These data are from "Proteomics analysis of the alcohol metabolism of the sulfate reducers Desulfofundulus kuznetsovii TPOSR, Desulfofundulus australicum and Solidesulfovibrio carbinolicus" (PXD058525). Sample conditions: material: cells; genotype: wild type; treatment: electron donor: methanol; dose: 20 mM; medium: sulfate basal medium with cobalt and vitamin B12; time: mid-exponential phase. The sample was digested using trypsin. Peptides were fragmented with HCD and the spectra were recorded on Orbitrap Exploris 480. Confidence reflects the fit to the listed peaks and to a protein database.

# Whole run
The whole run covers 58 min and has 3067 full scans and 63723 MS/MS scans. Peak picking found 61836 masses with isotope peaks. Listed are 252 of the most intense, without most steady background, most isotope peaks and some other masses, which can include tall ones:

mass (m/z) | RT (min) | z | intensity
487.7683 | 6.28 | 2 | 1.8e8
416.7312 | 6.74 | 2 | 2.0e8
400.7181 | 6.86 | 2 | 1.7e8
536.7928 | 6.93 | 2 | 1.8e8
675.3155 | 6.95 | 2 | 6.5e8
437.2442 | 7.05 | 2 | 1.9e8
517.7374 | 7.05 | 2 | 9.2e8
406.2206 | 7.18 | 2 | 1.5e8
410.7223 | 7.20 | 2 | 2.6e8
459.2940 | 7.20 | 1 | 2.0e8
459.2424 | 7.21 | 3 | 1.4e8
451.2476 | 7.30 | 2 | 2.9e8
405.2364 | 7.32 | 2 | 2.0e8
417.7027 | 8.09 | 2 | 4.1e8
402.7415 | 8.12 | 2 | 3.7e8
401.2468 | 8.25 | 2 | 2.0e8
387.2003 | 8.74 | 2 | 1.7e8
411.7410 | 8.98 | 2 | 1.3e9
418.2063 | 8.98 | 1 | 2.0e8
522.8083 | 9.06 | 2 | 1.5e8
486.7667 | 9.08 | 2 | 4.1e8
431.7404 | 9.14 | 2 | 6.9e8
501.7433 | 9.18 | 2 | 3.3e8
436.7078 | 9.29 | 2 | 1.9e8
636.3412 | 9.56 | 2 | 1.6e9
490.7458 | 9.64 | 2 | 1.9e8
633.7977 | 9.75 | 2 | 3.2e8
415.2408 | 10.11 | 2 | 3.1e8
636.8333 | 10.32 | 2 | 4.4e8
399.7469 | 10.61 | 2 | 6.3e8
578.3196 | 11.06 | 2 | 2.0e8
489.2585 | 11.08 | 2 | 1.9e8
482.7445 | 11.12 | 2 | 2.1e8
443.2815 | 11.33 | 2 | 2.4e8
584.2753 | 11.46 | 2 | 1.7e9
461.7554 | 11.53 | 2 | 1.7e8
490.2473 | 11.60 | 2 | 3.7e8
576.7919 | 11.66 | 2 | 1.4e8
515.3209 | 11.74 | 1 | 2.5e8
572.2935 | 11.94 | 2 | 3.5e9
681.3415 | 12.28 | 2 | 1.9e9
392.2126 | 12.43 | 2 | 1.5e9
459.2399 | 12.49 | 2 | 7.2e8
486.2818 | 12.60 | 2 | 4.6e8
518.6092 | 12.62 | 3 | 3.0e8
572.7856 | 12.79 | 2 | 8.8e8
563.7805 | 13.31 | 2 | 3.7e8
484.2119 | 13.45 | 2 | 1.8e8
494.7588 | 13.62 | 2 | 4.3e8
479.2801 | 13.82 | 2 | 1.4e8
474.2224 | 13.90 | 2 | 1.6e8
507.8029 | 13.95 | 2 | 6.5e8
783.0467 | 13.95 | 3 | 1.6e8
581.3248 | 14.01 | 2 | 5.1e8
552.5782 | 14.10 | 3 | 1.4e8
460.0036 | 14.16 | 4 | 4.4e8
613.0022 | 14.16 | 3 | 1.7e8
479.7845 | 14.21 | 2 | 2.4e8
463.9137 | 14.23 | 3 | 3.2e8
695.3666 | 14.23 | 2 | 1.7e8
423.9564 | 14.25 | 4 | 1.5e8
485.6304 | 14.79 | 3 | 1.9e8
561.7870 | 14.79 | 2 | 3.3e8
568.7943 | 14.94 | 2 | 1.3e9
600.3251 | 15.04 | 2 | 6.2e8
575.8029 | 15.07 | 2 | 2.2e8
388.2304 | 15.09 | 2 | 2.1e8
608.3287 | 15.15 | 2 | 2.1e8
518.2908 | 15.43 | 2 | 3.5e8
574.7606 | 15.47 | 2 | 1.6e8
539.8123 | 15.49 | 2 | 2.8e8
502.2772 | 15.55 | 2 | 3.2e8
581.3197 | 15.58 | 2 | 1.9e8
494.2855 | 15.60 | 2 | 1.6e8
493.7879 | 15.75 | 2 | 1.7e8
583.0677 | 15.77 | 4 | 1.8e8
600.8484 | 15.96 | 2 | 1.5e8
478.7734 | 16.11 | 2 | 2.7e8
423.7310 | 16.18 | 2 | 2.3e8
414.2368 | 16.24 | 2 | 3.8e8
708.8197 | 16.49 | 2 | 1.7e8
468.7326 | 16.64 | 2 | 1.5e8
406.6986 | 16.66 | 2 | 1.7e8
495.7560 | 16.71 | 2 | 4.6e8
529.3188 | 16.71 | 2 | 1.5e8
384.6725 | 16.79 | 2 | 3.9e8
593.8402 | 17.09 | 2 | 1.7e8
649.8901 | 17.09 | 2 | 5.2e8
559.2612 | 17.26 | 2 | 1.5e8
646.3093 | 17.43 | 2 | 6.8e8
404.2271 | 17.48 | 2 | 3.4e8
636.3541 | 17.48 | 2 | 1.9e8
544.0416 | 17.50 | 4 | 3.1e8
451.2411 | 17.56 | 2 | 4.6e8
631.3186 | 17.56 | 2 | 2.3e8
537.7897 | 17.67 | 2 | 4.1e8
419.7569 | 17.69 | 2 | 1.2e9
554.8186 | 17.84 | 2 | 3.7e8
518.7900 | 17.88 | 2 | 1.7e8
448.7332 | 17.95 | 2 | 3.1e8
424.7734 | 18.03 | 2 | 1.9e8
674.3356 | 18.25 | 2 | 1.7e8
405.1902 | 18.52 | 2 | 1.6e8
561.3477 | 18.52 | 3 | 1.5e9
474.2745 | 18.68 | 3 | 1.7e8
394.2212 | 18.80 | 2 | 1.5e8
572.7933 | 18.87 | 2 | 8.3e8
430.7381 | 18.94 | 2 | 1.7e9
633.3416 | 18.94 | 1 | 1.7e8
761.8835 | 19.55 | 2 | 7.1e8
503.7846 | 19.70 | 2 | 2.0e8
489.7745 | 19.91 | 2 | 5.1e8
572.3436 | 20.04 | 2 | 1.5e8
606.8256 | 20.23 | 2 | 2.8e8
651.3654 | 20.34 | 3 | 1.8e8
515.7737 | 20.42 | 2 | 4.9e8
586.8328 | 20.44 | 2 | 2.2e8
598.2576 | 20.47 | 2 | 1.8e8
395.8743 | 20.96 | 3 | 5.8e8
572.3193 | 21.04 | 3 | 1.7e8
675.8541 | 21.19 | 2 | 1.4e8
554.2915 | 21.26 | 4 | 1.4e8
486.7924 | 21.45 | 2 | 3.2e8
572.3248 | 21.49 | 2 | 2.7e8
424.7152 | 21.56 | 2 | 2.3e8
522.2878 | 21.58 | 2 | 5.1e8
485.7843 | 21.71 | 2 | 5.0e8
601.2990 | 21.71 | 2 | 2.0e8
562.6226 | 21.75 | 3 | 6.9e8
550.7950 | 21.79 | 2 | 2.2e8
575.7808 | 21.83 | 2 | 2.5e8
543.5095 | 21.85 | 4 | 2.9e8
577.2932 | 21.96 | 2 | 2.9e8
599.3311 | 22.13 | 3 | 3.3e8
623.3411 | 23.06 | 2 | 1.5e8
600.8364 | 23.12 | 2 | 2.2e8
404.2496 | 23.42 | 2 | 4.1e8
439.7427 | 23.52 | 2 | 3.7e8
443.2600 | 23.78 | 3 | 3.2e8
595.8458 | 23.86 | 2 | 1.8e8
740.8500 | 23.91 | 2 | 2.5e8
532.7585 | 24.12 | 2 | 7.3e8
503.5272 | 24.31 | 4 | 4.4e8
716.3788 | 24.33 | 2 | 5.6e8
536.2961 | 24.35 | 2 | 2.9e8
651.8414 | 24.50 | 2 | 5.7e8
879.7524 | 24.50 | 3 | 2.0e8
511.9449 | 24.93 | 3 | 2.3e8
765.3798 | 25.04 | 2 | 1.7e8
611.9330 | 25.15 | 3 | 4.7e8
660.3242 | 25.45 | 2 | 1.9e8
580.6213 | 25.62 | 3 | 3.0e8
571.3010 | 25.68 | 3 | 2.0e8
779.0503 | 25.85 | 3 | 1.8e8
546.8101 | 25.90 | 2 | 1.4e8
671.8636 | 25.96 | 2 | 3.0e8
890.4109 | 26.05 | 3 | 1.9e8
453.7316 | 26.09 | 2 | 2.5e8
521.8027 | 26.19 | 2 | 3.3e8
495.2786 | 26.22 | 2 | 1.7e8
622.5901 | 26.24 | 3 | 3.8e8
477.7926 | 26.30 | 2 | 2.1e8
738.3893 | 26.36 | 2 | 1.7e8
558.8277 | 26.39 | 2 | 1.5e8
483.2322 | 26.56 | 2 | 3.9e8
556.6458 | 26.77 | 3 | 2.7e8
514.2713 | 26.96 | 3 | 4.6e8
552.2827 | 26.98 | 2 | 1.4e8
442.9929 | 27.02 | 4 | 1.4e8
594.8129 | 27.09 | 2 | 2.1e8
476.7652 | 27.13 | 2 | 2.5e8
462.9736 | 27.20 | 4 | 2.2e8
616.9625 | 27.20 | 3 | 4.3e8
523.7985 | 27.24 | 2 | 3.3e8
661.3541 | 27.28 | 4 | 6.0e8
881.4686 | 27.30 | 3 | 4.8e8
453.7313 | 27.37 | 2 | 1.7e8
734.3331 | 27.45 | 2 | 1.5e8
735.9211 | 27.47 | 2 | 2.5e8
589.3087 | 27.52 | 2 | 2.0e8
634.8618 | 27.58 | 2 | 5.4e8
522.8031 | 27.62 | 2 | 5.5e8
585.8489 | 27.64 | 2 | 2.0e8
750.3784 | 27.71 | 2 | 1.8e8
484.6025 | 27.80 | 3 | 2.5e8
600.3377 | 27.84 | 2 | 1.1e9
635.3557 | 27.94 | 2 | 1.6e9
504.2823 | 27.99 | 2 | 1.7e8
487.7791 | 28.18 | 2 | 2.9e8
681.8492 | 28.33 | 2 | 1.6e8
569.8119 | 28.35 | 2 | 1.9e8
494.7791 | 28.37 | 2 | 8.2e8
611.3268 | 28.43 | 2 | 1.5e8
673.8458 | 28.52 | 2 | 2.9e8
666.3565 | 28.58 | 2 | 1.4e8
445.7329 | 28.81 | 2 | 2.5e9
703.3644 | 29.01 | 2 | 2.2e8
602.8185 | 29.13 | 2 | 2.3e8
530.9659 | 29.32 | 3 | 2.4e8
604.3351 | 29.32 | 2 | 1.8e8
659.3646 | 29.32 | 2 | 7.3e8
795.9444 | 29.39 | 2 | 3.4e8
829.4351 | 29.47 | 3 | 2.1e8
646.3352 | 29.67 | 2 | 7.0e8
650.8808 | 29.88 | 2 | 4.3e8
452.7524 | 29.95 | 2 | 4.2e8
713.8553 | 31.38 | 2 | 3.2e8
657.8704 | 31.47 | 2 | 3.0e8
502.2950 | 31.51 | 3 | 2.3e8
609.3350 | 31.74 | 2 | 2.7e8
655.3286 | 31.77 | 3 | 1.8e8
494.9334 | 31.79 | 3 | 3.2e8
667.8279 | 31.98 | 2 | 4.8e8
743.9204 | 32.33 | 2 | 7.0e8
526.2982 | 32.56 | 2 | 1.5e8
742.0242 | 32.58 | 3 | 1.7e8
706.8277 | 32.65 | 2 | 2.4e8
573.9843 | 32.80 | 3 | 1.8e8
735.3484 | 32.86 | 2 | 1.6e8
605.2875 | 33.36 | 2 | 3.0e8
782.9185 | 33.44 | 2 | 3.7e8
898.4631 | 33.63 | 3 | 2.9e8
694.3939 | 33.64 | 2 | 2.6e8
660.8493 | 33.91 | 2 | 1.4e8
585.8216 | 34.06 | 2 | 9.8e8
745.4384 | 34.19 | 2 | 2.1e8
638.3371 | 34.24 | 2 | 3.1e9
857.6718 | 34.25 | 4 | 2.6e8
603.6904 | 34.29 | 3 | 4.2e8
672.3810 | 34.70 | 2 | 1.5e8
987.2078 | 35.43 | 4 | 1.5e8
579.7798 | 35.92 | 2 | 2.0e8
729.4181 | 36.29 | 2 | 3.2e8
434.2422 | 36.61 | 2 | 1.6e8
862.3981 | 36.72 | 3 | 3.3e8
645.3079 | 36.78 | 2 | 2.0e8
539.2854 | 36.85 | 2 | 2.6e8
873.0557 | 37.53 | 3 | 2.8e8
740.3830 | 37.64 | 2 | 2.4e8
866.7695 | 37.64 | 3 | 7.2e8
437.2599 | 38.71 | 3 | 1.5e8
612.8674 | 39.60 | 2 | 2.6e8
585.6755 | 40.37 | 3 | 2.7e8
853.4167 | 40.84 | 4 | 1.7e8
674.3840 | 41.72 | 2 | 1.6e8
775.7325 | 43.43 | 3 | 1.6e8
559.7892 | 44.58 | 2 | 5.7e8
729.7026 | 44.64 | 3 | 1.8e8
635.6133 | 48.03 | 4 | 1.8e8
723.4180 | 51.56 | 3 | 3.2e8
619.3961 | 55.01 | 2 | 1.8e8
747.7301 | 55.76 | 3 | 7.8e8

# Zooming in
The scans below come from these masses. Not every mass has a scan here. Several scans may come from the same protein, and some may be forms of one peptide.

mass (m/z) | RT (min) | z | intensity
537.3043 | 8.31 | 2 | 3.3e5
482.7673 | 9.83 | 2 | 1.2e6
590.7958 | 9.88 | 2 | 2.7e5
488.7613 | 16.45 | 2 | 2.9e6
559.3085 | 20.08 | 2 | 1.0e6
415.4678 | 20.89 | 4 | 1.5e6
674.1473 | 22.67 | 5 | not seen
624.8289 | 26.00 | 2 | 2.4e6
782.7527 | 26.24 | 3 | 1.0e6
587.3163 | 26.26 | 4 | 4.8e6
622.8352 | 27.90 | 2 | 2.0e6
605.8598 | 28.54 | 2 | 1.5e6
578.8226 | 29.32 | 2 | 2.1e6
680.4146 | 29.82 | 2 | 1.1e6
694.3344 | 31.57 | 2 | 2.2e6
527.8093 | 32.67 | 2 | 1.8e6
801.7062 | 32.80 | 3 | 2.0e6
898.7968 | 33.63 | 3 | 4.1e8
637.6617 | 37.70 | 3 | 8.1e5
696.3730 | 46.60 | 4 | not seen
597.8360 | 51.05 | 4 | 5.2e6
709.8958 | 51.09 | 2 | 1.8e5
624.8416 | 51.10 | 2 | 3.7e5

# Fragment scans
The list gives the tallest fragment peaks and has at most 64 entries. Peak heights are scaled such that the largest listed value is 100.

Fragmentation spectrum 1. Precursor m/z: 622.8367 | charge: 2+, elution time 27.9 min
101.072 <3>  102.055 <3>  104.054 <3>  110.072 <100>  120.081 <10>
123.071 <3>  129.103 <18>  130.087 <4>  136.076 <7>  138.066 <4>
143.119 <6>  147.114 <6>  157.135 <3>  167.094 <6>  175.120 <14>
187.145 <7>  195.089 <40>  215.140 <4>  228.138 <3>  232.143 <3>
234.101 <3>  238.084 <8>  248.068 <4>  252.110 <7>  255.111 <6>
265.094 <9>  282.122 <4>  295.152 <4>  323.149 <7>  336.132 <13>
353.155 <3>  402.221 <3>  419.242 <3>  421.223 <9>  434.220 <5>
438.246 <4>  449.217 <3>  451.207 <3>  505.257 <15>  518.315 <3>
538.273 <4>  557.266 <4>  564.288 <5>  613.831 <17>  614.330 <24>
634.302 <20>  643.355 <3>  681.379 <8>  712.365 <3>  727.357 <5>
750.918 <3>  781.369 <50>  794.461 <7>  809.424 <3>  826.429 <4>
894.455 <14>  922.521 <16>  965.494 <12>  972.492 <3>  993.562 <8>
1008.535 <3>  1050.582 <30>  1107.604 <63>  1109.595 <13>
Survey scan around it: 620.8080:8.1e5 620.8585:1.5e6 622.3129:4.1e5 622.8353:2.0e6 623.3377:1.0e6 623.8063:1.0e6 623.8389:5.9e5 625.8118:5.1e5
Explained peaks:
- 110.072: imm. H
- 1107.604: y_11
- 195.089: b_2
- 1050.582: y_10
- 614.330: precursor-H2O²⁺ isotope
- 613.831: precursor-H2O²⁺
- 922.521: y_8
- 175.120: y_1
- 681.379: y_5
- 993.562: y_9
- 323.149: b_4
- 794.461: y_6
- 252.110: b_3
- 136.076: imm. Y
- 167.094: a_2
- 564.288: b_7
- 727.357: b_8
- 295.152: a_4
- 826.429: b_9
- 234.101: b_3-H2O
- 451.207: b_6
- 518.315: y_4
- 419.242: y_3
- 104.054: imm. M
- 402.221: y_3-NH3
Proposed sequence: HGGAGALYVLMR, probability 99%

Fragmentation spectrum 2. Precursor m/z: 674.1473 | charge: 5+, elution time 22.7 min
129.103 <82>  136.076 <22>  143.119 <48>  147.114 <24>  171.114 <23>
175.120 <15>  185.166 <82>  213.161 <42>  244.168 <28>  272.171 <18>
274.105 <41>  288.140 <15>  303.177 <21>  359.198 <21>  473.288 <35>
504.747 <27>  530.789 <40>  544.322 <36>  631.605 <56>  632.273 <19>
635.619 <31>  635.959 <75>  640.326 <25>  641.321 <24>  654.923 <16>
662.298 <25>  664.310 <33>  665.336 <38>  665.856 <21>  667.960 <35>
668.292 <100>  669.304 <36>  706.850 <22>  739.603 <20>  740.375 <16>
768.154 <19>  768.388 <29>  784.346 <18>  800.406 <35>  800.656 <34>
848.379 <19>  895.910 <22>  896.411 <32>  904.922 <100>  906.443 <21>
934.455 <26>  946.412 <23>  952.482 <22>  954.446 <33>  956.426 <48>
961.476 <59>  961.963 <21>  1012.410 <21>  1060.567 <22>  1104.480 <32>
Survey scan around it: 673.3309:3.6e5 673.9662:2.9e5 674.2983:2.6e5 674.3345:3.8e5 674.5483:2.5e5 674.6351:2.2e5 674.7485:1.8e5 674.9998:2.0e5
Explained peaks: no assignments
Proposed sequence: none found

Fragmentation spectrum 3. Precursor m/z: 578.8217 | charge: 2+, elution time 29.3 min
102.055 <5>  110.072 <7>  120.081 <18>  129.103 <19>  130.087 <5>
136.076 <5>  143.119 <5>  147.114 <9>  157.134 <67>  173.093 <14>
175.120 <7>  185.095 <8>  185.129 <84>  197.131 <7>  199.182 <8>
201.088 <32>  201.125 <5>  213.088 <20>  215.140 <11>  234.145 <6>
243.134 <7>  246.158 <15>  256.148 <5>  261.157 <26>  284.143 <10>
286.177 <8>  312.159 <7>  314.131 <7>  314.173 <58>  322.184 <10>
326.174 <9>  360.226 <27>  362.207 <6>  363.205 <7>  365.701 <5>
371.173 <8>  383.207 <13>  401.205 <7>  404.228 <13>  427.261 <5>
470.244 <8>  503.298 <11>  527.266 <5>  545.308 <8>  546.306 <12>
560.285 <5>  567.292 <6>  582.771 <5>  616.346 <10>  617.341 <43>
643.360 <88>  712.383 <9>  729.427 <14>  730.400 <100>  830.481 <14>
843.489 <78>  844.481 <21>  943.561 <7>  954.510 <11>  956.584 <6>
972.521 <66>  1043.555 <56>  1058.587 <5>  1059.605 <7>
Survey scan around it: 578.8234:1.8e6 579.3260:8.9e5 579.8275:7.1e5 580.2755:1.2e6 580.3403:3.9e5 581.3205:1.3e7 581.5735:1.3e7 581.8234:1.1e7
Explained peaks:
- 730.400: y_7
- 643.360: y_6
- 185.129: b_2
- 843.489: y_8
- 157.134: a_2
- 972.521: y_9
- 314.173: b_3
- 1043.555: y_10
- 201.088: int(AE)
- 360.226: y_4
- 261.157: y_3
- 129.103: y_1-H2O
- 173.093: int(AE-CO)
- 546.306: y_5
- 954.510: y_9-H2O
- 215.140: int(EL-CO)
- 322.184: y_6²⁺
- 284.143: int(PW)
- 712.383: y_7-H2O
- 147.114: y_1
- 286.177: a_3
- 371.173: int(SPW)
- 470.244: int(SPWV)
- 401.205: int(AELS)
- 243.134: int(EL)
- 427.261: b_4
- 201.125: int(LS)
- 130.087: y_1-NH3
- 102.055: imm. E
- 365.701: y_7²⁺
- 256.148: int(PW-CO)
Proposed sequence: IAELSPWVGGK, probability 90%

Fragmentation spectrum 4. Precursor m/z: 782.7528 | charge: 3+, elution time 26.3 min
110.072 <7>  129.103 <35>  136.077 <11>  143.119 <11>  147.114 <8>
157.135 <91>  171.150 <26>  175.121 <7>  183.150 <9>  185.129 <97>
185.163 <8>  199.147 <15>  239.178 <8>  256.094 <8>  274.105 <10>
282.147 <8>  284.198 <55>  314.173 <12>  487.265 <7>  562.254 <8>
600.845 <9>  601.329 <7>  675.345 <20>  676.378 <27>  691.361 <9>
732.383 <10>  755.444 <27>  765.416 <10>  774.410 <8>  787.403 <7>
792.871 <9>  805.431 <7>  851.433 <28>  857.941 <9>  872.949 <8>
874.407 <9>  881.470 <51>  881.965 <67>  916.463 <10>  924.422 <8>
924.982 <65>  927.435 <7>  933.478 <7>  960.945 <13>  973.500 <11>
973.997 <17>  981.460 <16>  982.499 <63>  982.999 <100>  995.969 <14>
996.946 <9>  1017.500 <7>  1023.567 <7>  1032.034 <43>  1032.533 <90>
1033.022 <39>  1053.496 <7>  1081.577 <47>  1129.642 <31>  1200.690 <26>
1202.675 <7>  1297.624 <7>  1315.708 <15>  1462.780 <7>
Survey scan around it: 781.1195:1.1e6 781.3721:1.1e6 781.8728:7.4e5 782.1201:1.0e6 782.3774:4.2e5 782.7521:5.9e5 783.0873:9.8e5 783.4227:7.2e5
Explained peaks:
- 982.999: y_17²⁺ isotope
- 185.129: b_2
- 157.135: a_2
- 1032.533: y_18²⁺ isotope
- 881.965: y_15²⁺ isotope
- 924.982: y_16²⁺
- 982.499: y_17²⁺
- 284.198: b_3
- 881.470: y_15²⁺
- 1081.577: y_19²⁺
- 1032.034: y_18²⁺
- 129.103: y_1-H2O
- 1129.642: y_9
- 676.378: y_5
- 1200.690: y_10
- 171.150: int(VV-CO)
- 973.997: y_17-H2O²⁺ isotope
- 199.147: int(VV)
- 1315.708: y_11
- 314.173: int(VVD)
- 973.500: y_17-H2O²⁺
- 765.416: b_8-H2O
- 916.463: y_16-NH3²⁺
- 600.845: y_10²⁺
- 872.949: y_15-NH3²⁺
- 147.114: y_1
- 562.254: int(PTTFD)
- 1462.780: y_12
- 805.431: y_6
Proposed sequence: AIVVDSPTTFDAPVKEPERFK, probability 99%

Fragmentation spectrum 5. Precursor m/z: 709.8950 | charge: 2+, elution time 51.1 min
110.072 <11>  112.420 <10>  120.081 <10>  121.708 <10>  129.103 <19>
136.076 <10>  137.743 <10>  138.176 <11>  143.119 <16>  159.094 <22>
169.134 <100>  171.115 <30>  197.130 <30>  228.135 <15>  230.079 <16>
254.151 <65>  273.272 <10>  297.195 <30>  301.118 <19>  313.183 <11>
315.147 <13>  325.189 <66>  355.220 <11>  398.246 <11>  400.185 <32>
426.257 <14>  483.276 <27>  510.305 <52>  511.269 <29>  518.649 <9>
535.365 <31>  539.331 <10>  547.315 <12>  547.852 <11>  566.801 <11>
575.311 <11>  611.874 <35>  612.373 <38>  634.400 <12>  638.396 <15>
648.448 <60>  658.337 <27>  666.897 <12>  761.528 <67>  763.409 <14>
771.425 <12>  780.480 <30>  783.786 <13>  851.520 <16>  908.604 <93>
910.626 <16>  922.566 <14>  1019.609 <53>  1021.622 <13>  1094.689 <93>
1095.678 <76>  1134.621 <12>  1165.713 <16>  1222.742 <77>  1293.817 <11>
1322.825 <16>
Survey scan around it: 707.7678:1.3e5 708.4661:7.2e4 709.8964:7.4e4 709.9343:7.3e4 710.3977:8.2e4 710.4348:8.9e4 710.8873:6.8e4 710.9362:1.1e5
Explained peaks:
- 1019.609: y_11
- 510.305: y_11²⁺
- 400.185: b_4
- 780.480: y_8
- 171.115: b_2
- 129.103: y_1-H2O
- 143.119: a_2
- 851.520: y_9
- 638.396: y_6
- 426.257: y_9²⁺
- 1134.621: y_12
- 355.220: y_7²⁺
- 110.072: imm. H
- 539.331: y_5
Proposed sequence: VANDPAAAAVLAAHK, probability 99%

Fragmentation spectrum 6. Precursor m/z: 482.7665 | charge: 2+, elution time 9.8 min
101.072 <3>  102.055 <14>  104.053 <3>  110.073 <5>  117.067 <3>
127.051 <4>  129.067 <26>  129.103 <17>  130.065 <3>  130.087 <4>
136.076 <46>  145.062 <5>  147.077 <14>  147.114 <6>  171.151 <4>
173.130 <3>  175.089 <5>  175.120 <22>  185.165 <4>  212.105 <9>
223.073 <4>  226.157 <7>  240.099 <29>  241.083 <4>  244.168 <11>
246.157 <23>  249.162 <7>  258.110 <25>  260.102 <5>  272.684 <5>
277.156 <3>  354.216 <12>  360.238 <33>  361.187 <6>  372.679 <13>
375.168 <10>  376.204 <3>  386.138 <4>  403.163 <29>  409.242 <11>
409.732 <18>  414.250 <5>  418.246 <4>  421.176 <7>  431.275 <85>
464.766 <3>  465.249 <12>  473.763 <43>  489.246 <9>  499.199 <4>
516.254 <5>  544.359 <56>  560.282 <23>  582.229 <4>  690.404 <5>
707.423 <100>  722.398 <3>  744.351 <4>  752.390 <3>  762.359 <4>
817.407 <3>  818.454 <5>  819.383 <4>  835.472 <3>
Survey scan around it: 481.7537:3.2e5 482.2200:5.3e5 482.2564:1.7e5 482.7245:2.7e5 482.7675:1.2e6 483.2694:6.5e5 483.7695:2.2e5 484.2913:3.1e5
Explained peaks:
- 707.423: y_6
- 431.275: y_4
- 544.359: y_5
- 136.076: imm. Y
- 473.763: precursor-H2O²⁺
- 360.238: y_3
- 240.099: b_2-H2O
- 403.163: b_3-H2O
- 129.067: int(AG)
- 258.110: b_2
- 175.120: y_1
- 409.732: y_7-NH3²⁺
- 102.055: a_1
- 354.216: y_6²⁺
- 249.162: int(YL-CO)
- 421.176: b_3
- 272.684: y_5²⁺
- 818.454: y_7-NH3
- 690.404: y_6-NH3
- 414.250: y_4-NH3
- 418.246: y_7²⁺
- 241.083: b_2-NH3
- 101.072: imm. Q
- 277.156: int(YL)
Proposed sequence: EQYLAGKR, probability 95%

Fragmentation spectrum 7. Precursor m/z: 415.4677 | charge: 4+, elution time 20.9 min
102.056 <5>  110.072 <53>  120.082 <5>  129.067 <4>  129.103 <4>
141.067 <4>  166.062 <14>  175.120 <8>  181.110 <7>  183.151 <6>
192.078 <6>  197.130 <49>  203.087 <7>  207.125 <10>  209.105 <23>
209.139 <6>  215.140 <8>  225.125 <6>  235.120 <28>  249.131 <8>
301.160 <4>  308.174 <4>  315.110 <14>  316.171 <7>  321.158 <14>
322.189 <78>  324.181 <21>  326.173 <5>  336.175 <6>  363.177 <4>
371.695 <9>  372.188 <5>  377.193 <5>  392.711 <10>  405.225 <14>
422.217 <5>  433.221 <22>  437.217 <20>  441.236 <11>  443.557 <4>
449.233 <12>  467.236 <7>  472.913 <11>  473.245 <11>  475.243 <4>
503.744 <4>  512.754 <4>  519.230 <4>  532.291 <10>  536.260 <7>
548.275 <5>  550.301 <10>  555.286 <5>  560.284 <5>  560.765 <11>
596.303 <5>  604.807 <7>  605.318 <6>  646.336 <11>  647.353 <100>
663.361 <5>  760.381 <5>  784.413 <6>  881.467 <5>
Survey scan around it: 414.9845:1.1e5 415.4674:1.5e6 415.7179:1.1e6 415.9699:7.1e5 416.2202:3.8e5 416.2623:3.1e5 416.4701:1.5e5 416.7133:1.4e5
Explained peaks:
- 647.353: y_5
- 322.189: y_2
- 110.072: imm. H
- 235.120: int(PH)
- 209.105: int(AH)
- 433.221: b_4-H2O
- 324.181: y_5²⁺
- 437.217: y_3
- 449.233: y_11³⁺
- 441.236: y_7²⁺
- 473.245: int(PLDF)
- 646.336: b_6-H2O
- 472.913: y_12³⁺
- 207.125: int(PH-CO)
- 392.711: y_6²⁺
- 550.301: b_5
- 532.291: b_5-H2O
- 175.120: y_1
- 215.140: a_2
- 181.110: int(AH-CO)
- 784.413: y_6
- 225.125: b_2-H2O
- 326.173: int(PLD)
- 120.082: imm. F
- 102.056: a_1
- 596.303: y_10-NH3²⁺
- 422.217: int(AHVN)
- 560.284: int(PHPLD)
- 881.467: y_7
- 760.381: b_7-H2O
- 555.286: b_10²⁺
- 308.174: int(AHV)
Proposed sequence: ELAHVNNPHPLDFR, probability 99%

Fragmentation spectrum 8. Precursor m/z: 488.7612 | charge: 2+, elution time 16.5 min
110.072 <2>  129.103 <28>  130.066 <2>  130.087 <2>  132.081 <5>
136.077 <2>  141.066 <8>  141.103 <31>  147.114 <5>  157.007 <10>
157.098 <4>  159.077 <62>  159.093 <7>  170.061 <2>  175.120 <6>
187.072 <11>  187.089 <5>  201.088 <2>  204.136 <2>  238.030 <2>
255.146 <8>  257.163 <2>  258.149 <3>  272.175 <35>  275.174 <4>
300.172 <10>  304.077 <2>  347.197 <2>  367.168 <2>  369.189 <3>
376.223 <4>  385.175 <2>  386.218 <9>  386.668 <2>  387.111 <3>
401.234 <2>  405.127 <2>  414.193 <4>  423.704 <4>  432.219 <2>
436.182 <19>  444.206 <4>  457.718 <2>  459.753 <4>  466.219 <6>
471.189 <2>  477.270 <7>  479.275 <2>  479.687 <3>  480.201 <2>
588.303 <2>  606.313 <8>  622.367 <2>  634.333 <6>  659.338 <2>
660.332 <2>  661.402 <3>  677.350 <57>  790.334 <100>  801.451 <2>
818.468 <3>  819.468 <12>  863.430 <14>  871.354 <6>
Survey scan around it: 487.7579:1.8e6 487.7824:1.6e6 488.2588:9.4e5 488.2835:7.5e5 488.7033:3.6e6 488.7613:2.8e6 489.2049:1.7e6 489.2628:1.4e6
Explained peaks:
- 677.350: y_6
- 272.175: a_2
- 129.103: y_1-H2O
- 863.430: y_7
- 300.172: b_2
- 606.313: y_5
- 159.093: imm. W
- 477.270: y_4
- 147.114: y_1
- 275.174: y_2
- 376.223: y_3
- 423.704: y_7-NH3²⁺
- 258.149: y_2-NH3
- 659.338: y_6-H2O
- 130.087: y_1-NH3
- 432.219: y_7²⁺
- 588.303: y_5-H2O
- 257.163: y_2-H2O
Proposed sequence: LWAETTQK, probability 99%

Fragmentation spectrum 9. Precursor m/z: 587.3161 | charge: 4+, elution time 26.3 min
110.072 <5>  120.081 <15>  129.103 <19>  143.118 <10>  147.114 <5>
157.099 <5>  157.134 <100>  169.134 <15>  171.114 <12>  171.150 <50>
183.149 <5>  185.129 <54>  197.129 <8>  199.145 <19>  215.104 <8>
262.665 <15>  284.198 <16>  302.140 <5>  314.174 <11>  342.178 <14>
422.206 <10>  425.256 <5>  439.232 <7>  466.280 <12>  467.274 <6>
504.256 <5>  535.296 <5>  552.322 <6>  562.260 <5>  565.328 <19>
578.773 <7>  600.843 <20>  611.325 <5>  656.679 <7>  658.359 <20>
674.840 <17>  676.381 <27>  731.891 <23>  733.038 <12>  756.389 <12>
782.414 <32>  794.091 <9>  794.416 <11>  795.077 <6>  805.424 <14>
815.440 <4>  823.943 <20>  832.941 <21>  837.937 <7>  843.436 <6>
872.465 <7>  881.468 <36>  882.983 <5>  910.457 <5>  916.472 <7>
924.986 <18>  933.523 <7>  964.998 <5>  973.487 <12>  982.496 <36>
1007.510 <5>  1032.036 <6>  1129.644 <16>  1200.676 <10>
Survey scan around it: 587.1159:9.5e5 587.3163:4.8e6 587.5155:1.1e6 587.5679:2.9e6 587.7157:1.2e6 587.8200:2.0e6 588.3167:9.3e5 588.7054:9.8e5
The same neutral mass as scan 4, in a different charge state and at about the same time. Shared peaks include that scan's y_6, y_9, y_10, y_10²⁺, y_15²⁺, y_16²⁺, y_17²⁺ and y_18²⁺.
Explained peaks:
- 157.134: a_2
- 185.129: b_2
- 171.150: int(VV-CO)
- 982.496: y_17²⁺
- 881.468: y_15²⁺
- 782.414: y_13²⁺
- 676.381: y_5
- 731.891: y_12²⁺
- 832.941: y_14²⁺
- 600.843: y_10²⁺
- 658.359: y_11²⁺
- 823.943: y_14-H2O²⁺
- 129.103: y_1-H2O
- 199.145: int(VV)
- 565.328: y_9²⁺
- 924.986: y_16²⁺
- 284.198: b_3
- 1129.644: y_9
- 120.081: imm. F
- 169.134: int(PV-CO)
- 805.424: y_6
- 973.487: y_17-H2O²⁺
- 314.174: int(VVD)
- 1200.676: y_10
- 215.104: int(VD)
- 197.129: int(PV)
- 872.465: y_15-H2O²⁺
- 933.523: y_7
- 1032.036: y_18²⁺
- 147.114: y_1
Proposed sequence: AIVVDSPTTFDAPVKEPERFK, probability 99%

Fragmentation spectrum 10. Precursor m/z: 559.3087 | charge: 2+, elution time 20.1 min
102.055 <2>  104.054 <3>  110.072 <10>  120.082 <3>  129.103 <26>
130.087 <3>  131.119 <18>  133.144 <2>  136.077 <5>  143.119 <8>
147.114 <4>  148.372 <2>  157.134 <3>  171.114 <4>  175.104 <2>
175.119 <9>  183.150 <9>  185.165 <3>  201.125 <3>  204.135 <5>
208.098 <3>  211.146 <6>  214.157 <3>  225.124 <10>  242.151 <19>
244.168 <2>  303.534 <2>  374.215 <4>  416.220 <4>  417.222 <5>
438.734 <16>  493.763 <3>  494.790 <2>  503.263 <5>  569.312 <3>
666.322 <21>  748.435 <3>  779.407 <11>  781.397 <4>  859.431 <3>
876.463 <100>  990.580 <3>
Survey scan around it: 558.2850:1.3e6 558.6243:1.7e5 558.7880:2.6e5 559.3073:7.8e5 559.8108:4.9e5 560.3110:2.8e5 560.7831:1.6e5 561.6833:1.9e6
Explained peaks:
- 876.463: y_7
- 666.322: y_5
- 242.151: b_2
- 438.734: y_7²⁺
- 779.407: y_6
- 225.124: b_2-NH3
- 183.150: int(PL-CO)
- 175.119: y_1
- 211.146: int(PL)
- 503.263: y_4
- 136.077: imm. Y
- 374.215: y_3
- 859.431: y_7-NH3
- 493.763: y_8-H2O²⁺
- 214.157: a_2
- 102.055: imm. E
Proposed sequence: IQPLYEQAR, probability 99%

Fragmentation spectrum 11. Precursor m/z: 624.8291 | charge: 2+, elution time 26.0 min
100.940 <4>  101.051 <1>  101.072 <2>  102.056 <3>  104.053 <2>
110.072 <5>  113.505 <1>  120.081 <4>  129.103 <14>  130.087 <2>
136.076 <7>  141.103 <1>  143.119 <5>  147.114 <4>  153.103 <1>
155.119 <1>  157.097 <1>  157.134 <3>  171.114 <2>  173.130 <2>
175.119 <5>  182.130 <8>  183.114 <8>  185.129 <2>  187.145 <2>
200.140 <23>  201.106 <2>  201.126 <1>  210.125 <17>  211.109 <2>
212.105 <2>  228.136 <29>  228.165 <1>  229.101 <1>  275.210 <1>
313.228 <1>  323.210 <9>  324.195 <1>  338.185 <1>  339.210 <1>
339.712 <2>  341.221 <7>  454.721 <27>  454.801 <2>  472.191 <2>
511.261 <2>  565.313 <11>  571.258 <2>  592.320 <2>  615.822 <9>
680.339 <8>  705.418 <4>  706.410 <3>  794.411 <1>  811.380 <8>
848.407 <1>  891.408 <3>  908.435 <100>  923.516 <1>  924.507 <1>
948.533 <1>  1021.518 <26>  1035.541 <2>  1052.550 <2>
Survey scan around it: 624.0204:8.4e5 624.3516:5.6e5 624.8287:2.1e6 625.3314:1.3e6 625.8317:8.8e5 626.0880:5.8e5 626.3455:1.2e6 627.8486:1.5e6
Explained peaks:
- 908.435: y_7
- 228.136: b_2
- 454.721: y_7²⁺
- 1021.518: y_8
- 200.140: a_2
- 210.125: b_2-H2O
- 565.313: y_4
- 615.822: precursor-H2O²⁺
- 323.210: b_3-H2O
- 811.380: y_6
- 680.339: y_5
- 341.221: b_3
- 136.076: imm. Y
- 175.119: y_1
- 891.408: y_7-NH3
- 511.261: y_8²⁺
- 101.072: a_1
- 201.106: int(PM-CO)
- 211.109: b_2-NH3
- 104.053: imm. M
- 571.258: int(PMDQV)
- 472.191: int(PMDQ)
- 338.185: y_2
- 313.228: a_3
- 229.101: int(PM)
- 324.195: b_3-NH3
Proposed sequence: QVIPMDQVYR, probability 99%

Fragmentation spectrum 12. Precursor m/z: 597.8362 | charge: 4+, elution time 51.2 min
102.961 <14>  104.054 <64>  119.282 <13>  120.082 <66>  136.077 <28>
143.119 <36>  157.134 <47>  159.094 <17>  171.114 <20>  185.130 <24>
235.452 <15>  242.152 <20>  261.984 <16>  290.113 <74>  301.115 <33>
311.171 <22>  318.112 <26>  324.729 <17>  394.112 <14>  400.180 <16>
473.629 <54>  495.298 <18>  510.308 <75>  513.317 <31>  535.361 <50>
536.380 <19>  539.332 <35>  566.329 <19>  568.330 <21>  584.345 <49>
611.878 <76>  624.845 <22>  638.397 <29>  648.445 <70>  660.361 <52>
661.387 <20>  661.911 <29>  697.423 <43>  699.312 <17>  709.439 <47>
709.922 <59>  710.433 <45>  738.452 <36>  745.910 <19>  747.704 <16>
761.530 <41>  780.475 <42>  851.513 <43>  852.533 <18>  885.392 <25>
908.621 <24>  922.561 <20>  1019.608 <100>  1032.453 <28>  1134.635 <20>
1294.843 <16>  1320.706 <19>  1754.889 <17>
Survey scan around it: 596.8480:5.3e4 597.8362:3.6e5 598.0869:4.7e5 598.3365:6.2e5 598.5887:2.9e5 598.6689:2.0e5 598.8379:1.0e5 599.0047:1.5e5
Against scan 5, this peptide measures about 969.54 Da heavier. Shared peaks include scan 5's y_5, y_6, y_8, y_9, y_11, y_11²⁺ and y_12.
Explained peaks:
- 1019.608: y_11
- 510.308: y_11²⁺
- 104.054: imm. M
- 660.361: y_14²⁺
- 584.345: b_7
- 709.439: y_7
- 157.134: a_2
- 851.513: y_9
- 697.423: b_8
- 780.475: y_8
- 539.332: y_5
- 301.115: int(AND)
- 638.397: y_6
- 185.130: b_2
- 624.845: y_13²⁺
- 311.171: int(PAAA)
- 922.561: y_10
- 242.152: int(AVA)
- 1134.635: y_12
- 566.329: b_7-H2O
- 495.298: b_6-H2O
Proposed sequence: IASAVAALMAAVANDPAAAAVLAAHK, probability 99%

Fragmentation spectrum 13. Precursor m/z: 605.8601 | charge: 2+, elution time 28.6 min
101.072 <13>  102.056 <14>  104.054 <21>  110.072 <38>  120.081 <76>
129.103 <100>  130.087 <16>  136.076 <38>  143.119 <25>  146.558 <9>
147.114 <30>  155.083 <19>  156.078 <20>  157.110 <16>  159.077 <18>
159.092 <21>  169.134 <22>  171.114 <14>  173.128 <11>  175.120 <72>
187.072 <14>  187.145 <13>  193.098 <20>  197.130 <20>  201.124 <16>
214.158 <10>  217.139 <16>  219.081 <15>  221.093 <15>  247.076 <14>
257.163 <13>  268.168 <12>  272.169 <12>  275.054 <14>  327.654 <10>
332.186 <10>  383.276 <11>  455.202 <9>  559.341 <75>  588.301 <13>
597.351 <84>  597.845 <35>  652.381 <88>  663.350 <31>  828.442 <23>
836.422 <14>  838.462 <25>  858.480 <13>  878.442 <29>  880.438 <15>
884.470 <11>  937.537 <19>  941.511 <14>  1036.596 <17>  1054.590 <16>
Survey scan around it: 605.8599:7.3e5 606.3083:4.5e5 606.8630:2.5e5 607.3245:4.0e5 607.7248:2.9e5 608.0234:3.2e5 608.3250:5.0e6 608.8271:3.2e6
Explained peaks:
- 652.381: b_6
- 597.351: precursor-NH3²⁺
- 559.341: y_4
- 175.120: y_1
- 838.462: b_7
- 828.442: y_7
- 159.092: imm. W
- 937.537: b_8
- 1036.596: b_9
- 157.110: y_1-H2O
- 1054.590: y_9
- 941.511: y_8
- 257.163: y_2-NH3
- 268.168: int(LPG)
- 383.276: b_3
Proposed sequence: RLLPGDWVVR, probability 99%

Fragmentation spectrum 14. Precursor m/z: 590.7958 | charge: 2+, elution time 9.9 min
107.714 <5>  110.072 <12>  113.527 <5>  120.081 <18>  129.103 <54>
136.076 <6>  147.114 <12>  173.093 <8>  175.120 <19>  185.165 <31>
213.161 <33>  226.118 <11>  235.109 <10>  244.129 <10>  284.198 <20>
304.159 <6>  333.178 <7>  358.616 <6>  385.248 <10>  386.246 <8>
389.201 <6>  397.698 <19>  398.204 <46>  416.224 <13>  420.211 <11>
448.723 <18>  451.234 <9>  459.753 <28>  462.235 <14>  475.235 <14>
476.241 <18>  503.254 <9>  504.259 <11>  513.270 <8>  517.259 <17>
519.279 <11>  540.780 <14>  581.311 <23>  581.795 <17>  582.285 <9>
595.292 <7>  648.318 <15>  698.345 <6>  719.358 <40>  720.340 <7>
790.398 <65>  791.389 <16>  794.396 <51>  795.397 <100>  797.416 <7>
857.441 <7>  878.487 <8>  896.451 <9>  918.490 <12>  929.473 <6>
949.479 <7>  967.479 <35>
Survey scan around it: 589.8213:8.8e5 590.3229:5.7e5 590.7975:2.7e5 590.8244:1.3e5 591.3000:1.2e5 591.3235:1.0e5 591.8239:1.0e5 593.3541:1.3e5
Explained peaks:
- 790.398: y_8
- 129.103: y_1-H2O
- 719.358: y_7
- 459.753: y_9²⁺
- 120.081: imm. F
- 581.795: precursor-H2O²⁺
- 517.259: y_10²⁺
- 648.318: y_6
- 462.235: b_4
- 147.114: y_1
- 918.490: y_9
- 519.279: y_5
- 420.211: y_4
- 226.118: int(VSG-H2O)
- 244.129: int(VSG)
- 235.109: a_2
- 582.285: precursor-NH3²⁺
- 451.234: y_9-NH3²⁺
- 333.178: y_3
Proposed sequence: FDKAAEVSGEK, probability 90%
Probably mixed in: VLATPGHSPGSR/2 at m/z 589.82, with y_1 175.120, b_2 213.161, b_3 284.198, b_4 385.248, y_4 416.224, y_8 794.396

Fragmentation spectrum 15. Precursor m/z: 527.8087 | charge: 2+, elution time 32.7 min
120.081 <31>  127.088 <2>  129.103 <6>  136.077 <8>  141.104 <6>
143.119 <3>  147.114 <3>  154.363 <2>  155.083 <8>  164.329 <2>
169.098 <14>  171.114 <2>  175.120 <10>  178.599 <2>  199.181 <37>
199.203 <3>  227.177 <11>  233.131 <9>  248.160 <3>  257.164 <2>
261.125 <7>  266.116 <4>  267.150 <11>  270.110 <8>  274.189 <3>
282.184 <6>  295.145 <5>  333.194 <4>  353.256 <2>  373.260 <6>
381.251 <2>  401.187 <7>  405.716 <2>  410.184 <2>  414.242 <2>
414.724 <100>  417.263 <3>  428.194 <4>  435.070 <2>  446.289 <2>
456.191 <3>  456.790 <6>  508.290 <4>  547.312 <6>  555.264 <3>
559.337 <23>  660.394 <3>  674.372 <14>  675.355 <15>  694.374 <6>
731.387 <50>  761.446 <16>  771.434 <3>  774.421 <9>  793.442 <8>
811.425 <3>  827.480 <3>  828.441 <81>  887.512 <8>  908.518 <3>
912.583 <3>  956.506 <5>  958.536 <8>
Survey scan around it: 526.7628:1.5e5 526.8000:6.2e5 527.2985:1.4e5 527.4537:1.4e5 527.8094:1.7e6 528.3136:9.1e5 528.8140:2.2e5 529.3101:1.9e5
Relative to scan 13, this peptide measures about 156.10 Da lighter. Shared peaks include that scan's y_1, y_4 and y_7. Shifted by that mass: that scan's b_3 to 227.177 (b_2 here).
Explained peaks:
- 414.724: y_7²⁺
- 828.441: y_7
- 731.387: y_6
- 199.181: a_2
- 559.337: y_4
- 674.372: y_5
- 227.177: b_2
- 175.120: y_1
- 155.083: int(PG)
- 270.110: int(PGD)
- 401.187: int(DWV)
- 373.260: y_3
- 274.189: y_2
- 456.191: int(PGDW)
- 257.164: y_2-NH3
- 381.251: b_4
- 127.088: int(PG-CO)
- 405.716: y_7-H2O²⁺
- 353.256: a_4
Proposed sequence: LLPGDWVVR, probability 99%
Probably mixed in: FFTLAEVTK/2 at m/z 528.30, with y_1 147.114, y_2 248.160, b_2 295.145, y_5 547.312, y_6 660.394, y_7 761.446, y_8 908.518

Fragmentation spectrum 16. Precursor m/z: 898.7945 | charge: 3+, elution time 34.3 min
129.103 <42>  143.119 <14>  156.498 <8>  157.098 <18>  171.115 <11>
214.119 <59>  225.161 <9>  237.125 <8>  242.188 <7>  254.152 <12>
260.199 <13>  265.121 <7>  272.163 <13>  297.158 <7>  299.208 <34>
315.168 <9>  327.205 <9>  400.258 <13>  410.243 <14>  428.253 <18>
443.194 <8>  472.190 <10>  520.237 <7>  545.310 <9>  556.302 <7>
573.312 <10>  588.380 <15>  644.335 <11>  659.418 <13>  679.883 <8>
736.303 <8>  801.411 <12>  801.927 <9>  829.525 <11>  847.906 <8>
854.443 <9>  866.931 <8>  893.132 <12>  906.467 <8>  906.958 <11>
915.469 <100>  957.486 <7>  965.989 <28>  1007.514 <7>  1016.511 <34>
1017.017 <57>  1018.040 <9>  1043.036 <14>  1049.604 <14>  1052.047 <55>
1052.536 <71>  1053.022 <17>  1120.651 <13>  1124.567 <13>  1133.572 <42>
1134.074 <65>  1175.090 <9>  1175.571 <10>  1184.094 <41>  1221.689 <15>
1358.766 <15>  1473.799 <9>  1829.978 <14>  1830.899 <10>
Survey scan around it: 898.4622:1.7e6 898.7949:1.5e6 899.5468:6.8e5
Explained peaks:
- 915.469: y_18²⁺
- 1134.074: y_22²⁺ isotope
- 214.119: b_3
- 1017.017: y_20²⁺ isotope
- 1052.047: y_21²⁺
- 1133.572: y_22²⁺
- 129.103: a_2
- 1184.094: y_23²⁺
- 1016.511: y_20²⁺
- 299.208: a_4
- 965.989: y_19²⁺
- 157.098: b_2
- 428.253: b_5
- 588.380: y_5
- 1221.689: y_12
- 1358.766: y_13
- 1043.036: y_21-H2O²⁺
- 143.119: int(GL-CO)
- 410.243: b_5-H2O
- 1049.604: y_10
- 272.163: int(GLT)
- 1124.567: y_22-H2O²⁺
- 1120.651: y_11
- 659.418: y_6
- 400.258: a_5
- 260.199: y_2
- 254.152: int(GLT-H2O)
- 801.411: y_16²⁺
- 906.958: y_18-NH3²⁺
- 829.525: y_8
- 644.335: b_7-H2O
- 171.115: int(GL)
- 472.190: int(PMGAD)
- 1175.571: y_23-NH3²⁺
- 573.312: b_6-H2O
- 1175.090: y_23-H2O²⁺
- 327.205: b_4
- 1473.799: y_14
- 237.125: int(TY-CO)
- 906.467: y_18-H2O²⁺
- 866.931: y_17²⁺
- 679.883: y_13²⁺
- 1007.514: y_20-H2O²⁺
- 957.486: y_19-NH3²⁺
- 242.188: y_2-H2O
- 265.121: int(TY)
Proposed sequence: GVGLTYATTPMGADHTAGYAVATNILK picked at isotope +1, probability 90%

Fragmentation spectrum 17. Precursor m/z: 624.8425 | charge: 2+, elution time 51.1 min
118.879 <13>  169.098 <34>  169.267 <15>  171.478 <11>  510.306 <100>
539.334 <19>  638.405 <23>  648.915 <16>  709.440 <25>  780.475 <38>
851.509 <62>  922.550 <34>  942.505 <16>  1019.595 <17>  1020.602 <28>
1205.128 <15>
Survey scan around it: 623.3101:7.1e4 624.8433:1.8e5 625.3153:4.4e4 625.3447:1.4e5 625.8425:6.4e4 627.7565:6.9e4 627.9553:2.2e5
Compared with scan 5, this peptide measures about 170.11 Da lighter. The two peak together, so the shorter may have broken off the longer in the ion source. Recurring here: scan 5's y_5, y_6, y_8, y_9, y_11 and y_11²⁺.
Explained peaks:
- 510.306: y_11²⁺
- 851.509: y_9
- 780.475: y_8
- 169.098: int(PA)
- 922.550: y_10
- 709.440: y_7
- 638.405: y_6
- 539.334: y_5
- 1019.595: y_11
Proposed sequence: NDPAAAAVLAAHK, probability 99%

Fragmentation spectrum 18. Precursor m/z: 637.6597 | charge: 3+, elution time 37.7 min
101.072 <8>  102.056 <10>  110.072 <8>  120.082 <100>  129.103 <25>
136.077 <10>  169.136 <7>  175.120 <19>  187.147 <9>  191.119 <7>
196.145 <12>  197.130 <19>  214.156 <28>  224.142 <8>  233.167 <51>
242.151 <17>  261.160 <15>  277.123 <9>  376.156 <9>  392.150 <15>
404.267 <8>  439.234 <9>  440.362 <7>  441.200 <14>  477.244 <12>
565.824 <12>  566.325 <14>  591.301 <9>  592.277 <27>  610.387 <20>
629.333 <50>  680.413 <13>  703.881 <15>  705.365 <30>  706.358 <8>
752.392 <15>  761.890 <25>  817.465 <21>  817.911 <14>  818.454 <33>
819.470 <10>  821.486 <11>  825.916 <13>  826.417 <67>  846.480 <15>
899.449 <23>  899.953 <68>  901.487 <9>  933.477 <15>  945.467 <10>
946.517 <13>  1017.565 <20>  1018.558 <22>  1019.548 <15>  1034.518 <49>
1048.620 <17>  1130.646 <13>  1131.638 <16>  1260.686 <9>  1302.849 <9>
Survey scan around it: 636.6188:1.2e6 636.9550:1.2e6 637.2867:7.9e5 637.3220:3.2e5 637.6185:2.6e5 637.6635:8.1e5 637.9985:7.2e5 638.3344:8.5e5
Explained peaks:
- 120.082: imm. F
- 233.167: a_2
- 899.449: y_14²⁺
- 817.465: y_6
- 1017.565: y_8
- 175.120: y_1
- 392.150: int(FED)
- 261.160: b_2
- 752.392: y_12-H2O²⁺
- 703.881: y_11²⁺
- 566.325: y_9²⁺ isotope
- 825.916: y_13²⁺
- 946.517: y_7
- 680.413: y_5
- 1130.646: y_9
- 565.824: y_9²⁺
- 102.056: imm. E
- 136.077: imm. Y
- 404.267: y_3
- 110.072: imm. H
Proposed sequence: IFEDFELAEHYLTKR, probability 90%
Probably mixed in: QITDLLDAAGMK/2 at m/z 638.34, with b_2 242.151, y_6 592.277, y_7 705.365, y_8 818.454, y_9 933.477

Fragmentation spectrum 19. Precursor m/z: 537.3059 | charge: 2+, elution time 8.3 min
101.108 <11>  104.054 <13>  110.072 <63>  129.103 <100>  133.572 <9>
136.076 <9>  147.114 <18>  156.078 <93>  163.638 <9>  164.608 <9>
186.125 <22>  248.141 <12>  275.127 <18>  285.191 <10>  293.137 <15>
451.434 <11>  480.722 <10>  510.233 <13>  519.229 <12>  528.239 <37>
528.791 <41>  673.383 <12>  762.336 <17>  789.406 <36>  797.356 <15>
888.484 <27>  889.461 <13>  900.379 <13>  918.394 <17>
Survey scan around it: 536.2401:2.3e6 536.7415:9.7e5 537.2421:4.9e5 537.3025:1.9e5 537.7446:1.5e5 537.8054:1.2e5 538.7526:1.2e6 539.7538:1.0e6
Explained peaks:
- 129.103: y_1-H2O
- 528.791: precursor-NH3²⁺
- 789.406: y_8
- 888.484: y_9
- 186.125: b_2
- 147.114: y_1
- 101.108: imm. K
- 285.191: b_3
Proposed sequence: GKVSSGLNSPK, probability 65%

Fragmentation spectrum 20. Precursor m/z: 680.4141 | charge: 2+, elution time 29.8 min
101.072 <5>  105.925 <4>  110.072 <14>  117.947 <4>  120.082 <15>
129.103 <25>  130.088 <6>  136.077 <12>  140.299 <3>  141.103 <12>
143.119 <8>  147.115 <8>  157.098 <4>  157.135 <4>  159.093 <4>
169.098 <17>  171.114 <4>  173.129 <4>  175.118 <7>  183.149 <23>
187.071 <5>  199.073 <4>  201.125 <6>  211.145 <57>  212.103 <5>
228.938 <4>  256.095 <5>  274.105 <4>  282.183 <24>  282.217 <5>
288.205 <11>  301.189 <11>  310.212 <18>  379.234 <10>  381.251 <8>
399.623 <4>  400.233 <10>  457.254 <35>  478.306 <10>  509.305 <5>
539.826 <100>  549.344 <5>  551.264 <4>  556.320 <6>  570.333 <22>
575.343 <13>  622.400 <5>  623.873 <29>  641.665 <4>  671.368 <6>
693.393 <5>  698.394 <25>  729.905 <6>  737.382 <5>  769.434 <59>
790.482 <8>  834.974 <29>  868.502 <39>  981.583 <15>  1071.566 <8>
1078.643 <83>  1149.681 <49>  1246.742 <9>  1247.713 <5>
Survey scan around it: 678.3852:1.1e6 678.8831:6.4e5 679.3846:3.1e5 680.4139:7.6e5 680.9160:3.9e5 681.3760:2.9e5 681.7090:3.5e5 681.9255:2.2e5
Explained peaks:
- 539.826: y_11²⁺
- 1078.643: y_11
- 769.434: y_8
- 211.145: b_2
- 1149.681: y_12
- 868.502: y_9
- 457.254: y_5
- 623.873: y_13²⁺
- 698.394: y_7
- 282.183: b_3
- 183.149: a_2
- 570.333: y_6
- 310.212: int(PLV)
- 169.098: int(PA)
- 981.583: y_10
- 575.343: y_12²⁺
- 141.103: int(PA-CO)
- 379.234: b_4
- 400.233: y_4
- 478.306: int(PAPLV)
- 1246.742: y_13
- 790.482: b_8
- 143.119: int(VA-CO)
- 381.251: int(APLV)
- 175.118: y_1
- 101.072: imm. Q
- 549.344: int(PAPLVA)
- 171.114: int(VA)
Proposed sequence: IPAPLVAQLGPAGR, probability 99%

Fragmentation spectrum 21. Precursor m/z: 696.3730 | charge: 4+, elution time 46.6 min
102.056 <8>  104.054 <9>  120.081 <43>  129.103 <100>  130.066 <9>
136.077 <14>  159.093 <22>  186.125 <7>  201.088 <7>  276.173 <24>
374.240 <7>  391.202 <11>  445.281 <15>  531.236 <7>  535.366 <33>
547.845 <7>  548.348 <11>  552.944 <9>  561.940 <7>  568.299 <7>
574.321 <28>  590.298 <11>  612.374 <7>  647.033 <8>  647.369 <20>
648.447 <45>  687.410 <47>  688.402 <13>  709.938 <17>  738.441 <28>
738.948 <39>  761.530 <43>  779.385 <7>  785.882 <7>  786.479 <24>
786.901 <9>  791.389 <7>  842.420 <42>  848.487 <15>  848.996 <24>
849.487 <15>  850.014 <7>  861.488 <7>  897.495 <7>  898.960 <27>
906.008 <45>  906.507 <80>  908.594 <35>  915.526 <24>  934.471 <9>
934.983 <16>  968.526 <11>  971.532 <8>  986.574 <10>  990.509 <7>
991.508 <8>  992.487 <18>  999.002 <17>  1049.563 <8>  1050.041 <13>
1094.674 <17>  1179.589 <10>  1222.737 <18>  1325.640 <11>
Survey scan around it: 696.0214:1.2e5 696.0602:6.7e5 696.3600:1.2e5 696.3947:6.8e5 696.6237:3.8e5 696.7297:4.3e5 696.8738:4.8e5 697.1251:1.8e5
Explained peaks:
- 129.103: y_1-H2O
- 687.410: y_6
- 842.420: b_15²⁺
- 574.321: y_5
- 898.960: b_16²⁺
- 915.526: y_8
- 786.479: y_7
- 999.002: b_18²⁺
- 445.281: y_4
- 136.077: imm. Y
- 934.471: b_17²⁺
- 104.054: imm. M
- 102.056: imm. E
- 374.240: y_3
- 561.940: b_15³⁺
Proposed sequence: LGMNDYLAKPHSIDQLAEVLEANLK, probability 90%

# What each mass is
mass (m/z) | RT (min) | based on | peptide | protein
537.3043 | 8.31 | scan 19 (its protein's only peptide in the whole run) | GKVSSGLNSPK (uncertain) | DUF459 domain-containing protein (A0A4P6HMK9), if the peptide is right (rests on one peptide)
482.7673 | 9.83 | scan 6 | EQYLAGKR | DNA mismatch repair protein MutS (A0A4P6HII4)
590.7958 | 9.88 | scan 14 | FDKAAEVSGEK | a variant or close relative of Aldehyde:ferredoxin oxidoreductase (A0A1M6EA57)
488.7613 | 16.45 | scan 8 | LWAETTQK | L-2-amino-thiazoline-4-carboxylic acid hydrolase (A0A4P6HJT0)
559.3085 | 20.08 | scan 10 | IQPLYEQAR | pcm
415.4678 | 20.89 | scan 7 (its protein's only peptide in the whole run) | ELAHVNNPHPLDFR | MBL fold metallo-hydrolase (A0A4P6I084) (rests on one peptide)
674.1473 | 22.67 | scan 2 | unknown | -
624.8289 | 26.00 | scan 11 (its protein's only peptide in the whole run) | QVIPMDQVYR | DUF5050 domain-containing protein (A0A4V0YQV6) (rests on one peptide)
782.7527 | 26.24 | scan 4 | AIVVDSPTTFDAPVKEPERFK | Aldehyde:ferredoxin oxidoreductase (A0A1M6EA57)
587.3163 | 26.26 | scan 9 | AIVVDSPTTFDAPVKEPERFK | Aldehyde:ferredoxin oxidoreductase (A0A1M6EA57)
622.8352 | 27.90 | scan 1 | HGGAGALYVLMR | DNA mismatch repair protein MutS (A0A4P6HII4)
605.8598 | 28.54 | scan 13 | RLLPGDWVVR | L-2-amino-thiazoline-4-carboxylic acid hydrolase (A0A4P6HJT0)
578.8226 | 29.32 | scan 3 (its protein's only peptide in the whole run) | IAELSPWVGGK | DNA-binding response regulator (A0A4P6HJR6) (rests on one peptide)
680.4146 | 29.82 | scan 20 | IPAPLVAQLGPAGR | pcm
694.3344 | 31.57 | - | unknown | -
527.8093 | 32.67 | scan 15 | LLPGDWVVR | L-2-amino-thiazoline-4-carboxylic acid hydrolase (A0A4P6HJT0)
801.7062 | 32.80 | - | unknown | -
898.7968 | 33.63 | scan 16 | GVGLTYATTPMGADHTAGYAVATNILK picked at isotope +1 | Aldehyde ferredoxin oxidoreductase (A0A4V0YQC8)
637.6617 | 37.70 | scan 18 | IFEDFELAEHYLTKR | histidine kinase (A0A4P6HI88)
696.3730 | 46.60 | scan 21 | LGMNDYLAKPHSIDQLAEVLEANLK | histidine kinase (A0A4P6HI88)
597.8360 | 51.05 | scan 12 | IASAVAALMAAVANDPAAAAVLAAHK | Uncharacterized protein (A0A4P6HRE8)
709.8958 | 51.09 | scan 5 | VANDPAAAAVLAAHK | Uncharacterized protein (A0A4P6HRE8)
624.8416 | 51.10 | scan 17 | NDPAAAAVLAAHK | Uncharacterized protein (A0A4P6HRE8)

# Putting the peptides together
- Scans 1 and 6: 2 peptides of DNA mismatch repair protein MutS (C3Y92_06815, A0A4P6HII4, Solidesulfovibrio carbinolicus). These scans cover residues 162-169 and 215-226 of its 245 residues.
- Scans 4, 9 and 14: 2 peptides of Aldehyde:ferredoxin oxidoreductase (SAMN02745219_01163, A0A1M6EA57, Desulfofundulus thermosubterraneus) or of its close relatives.
- Scans 5, 12 and 17: 3 peptides of Uncharacterized protein (C3Y92_19610, A0A4P6HRE8, Solidesulfovibrio carbinolicus). These scans cover residues 115-140 of its 148 residues.
- Scans 8, 13 and 15: 3 peptides of L-2-amino-thiazoline-4-carboxylic acid hydrolase (C3Y92_06220, A0A4P6HJT0, Solidesulfovibrio carbinolicus). These scans cover residues 194-211 of its 298 residues.
- Scans 10 and 20: 2 peptides of Protein-L-isoaspartate O-methyltransferase (pcm, A0A4P6HKB8, Solidesulfovibrio carbinolicus). These scans cover residues 115-123 and 163-176 of its 222 residues.
- Scans 18 and 21: 2 peptides of histidine kinase (C3Y92_06260, A0A4P6HI88, Solidesulfovibrio carbinolicus). These scans cover residues 443-457 and 620-644 of its 656 residues.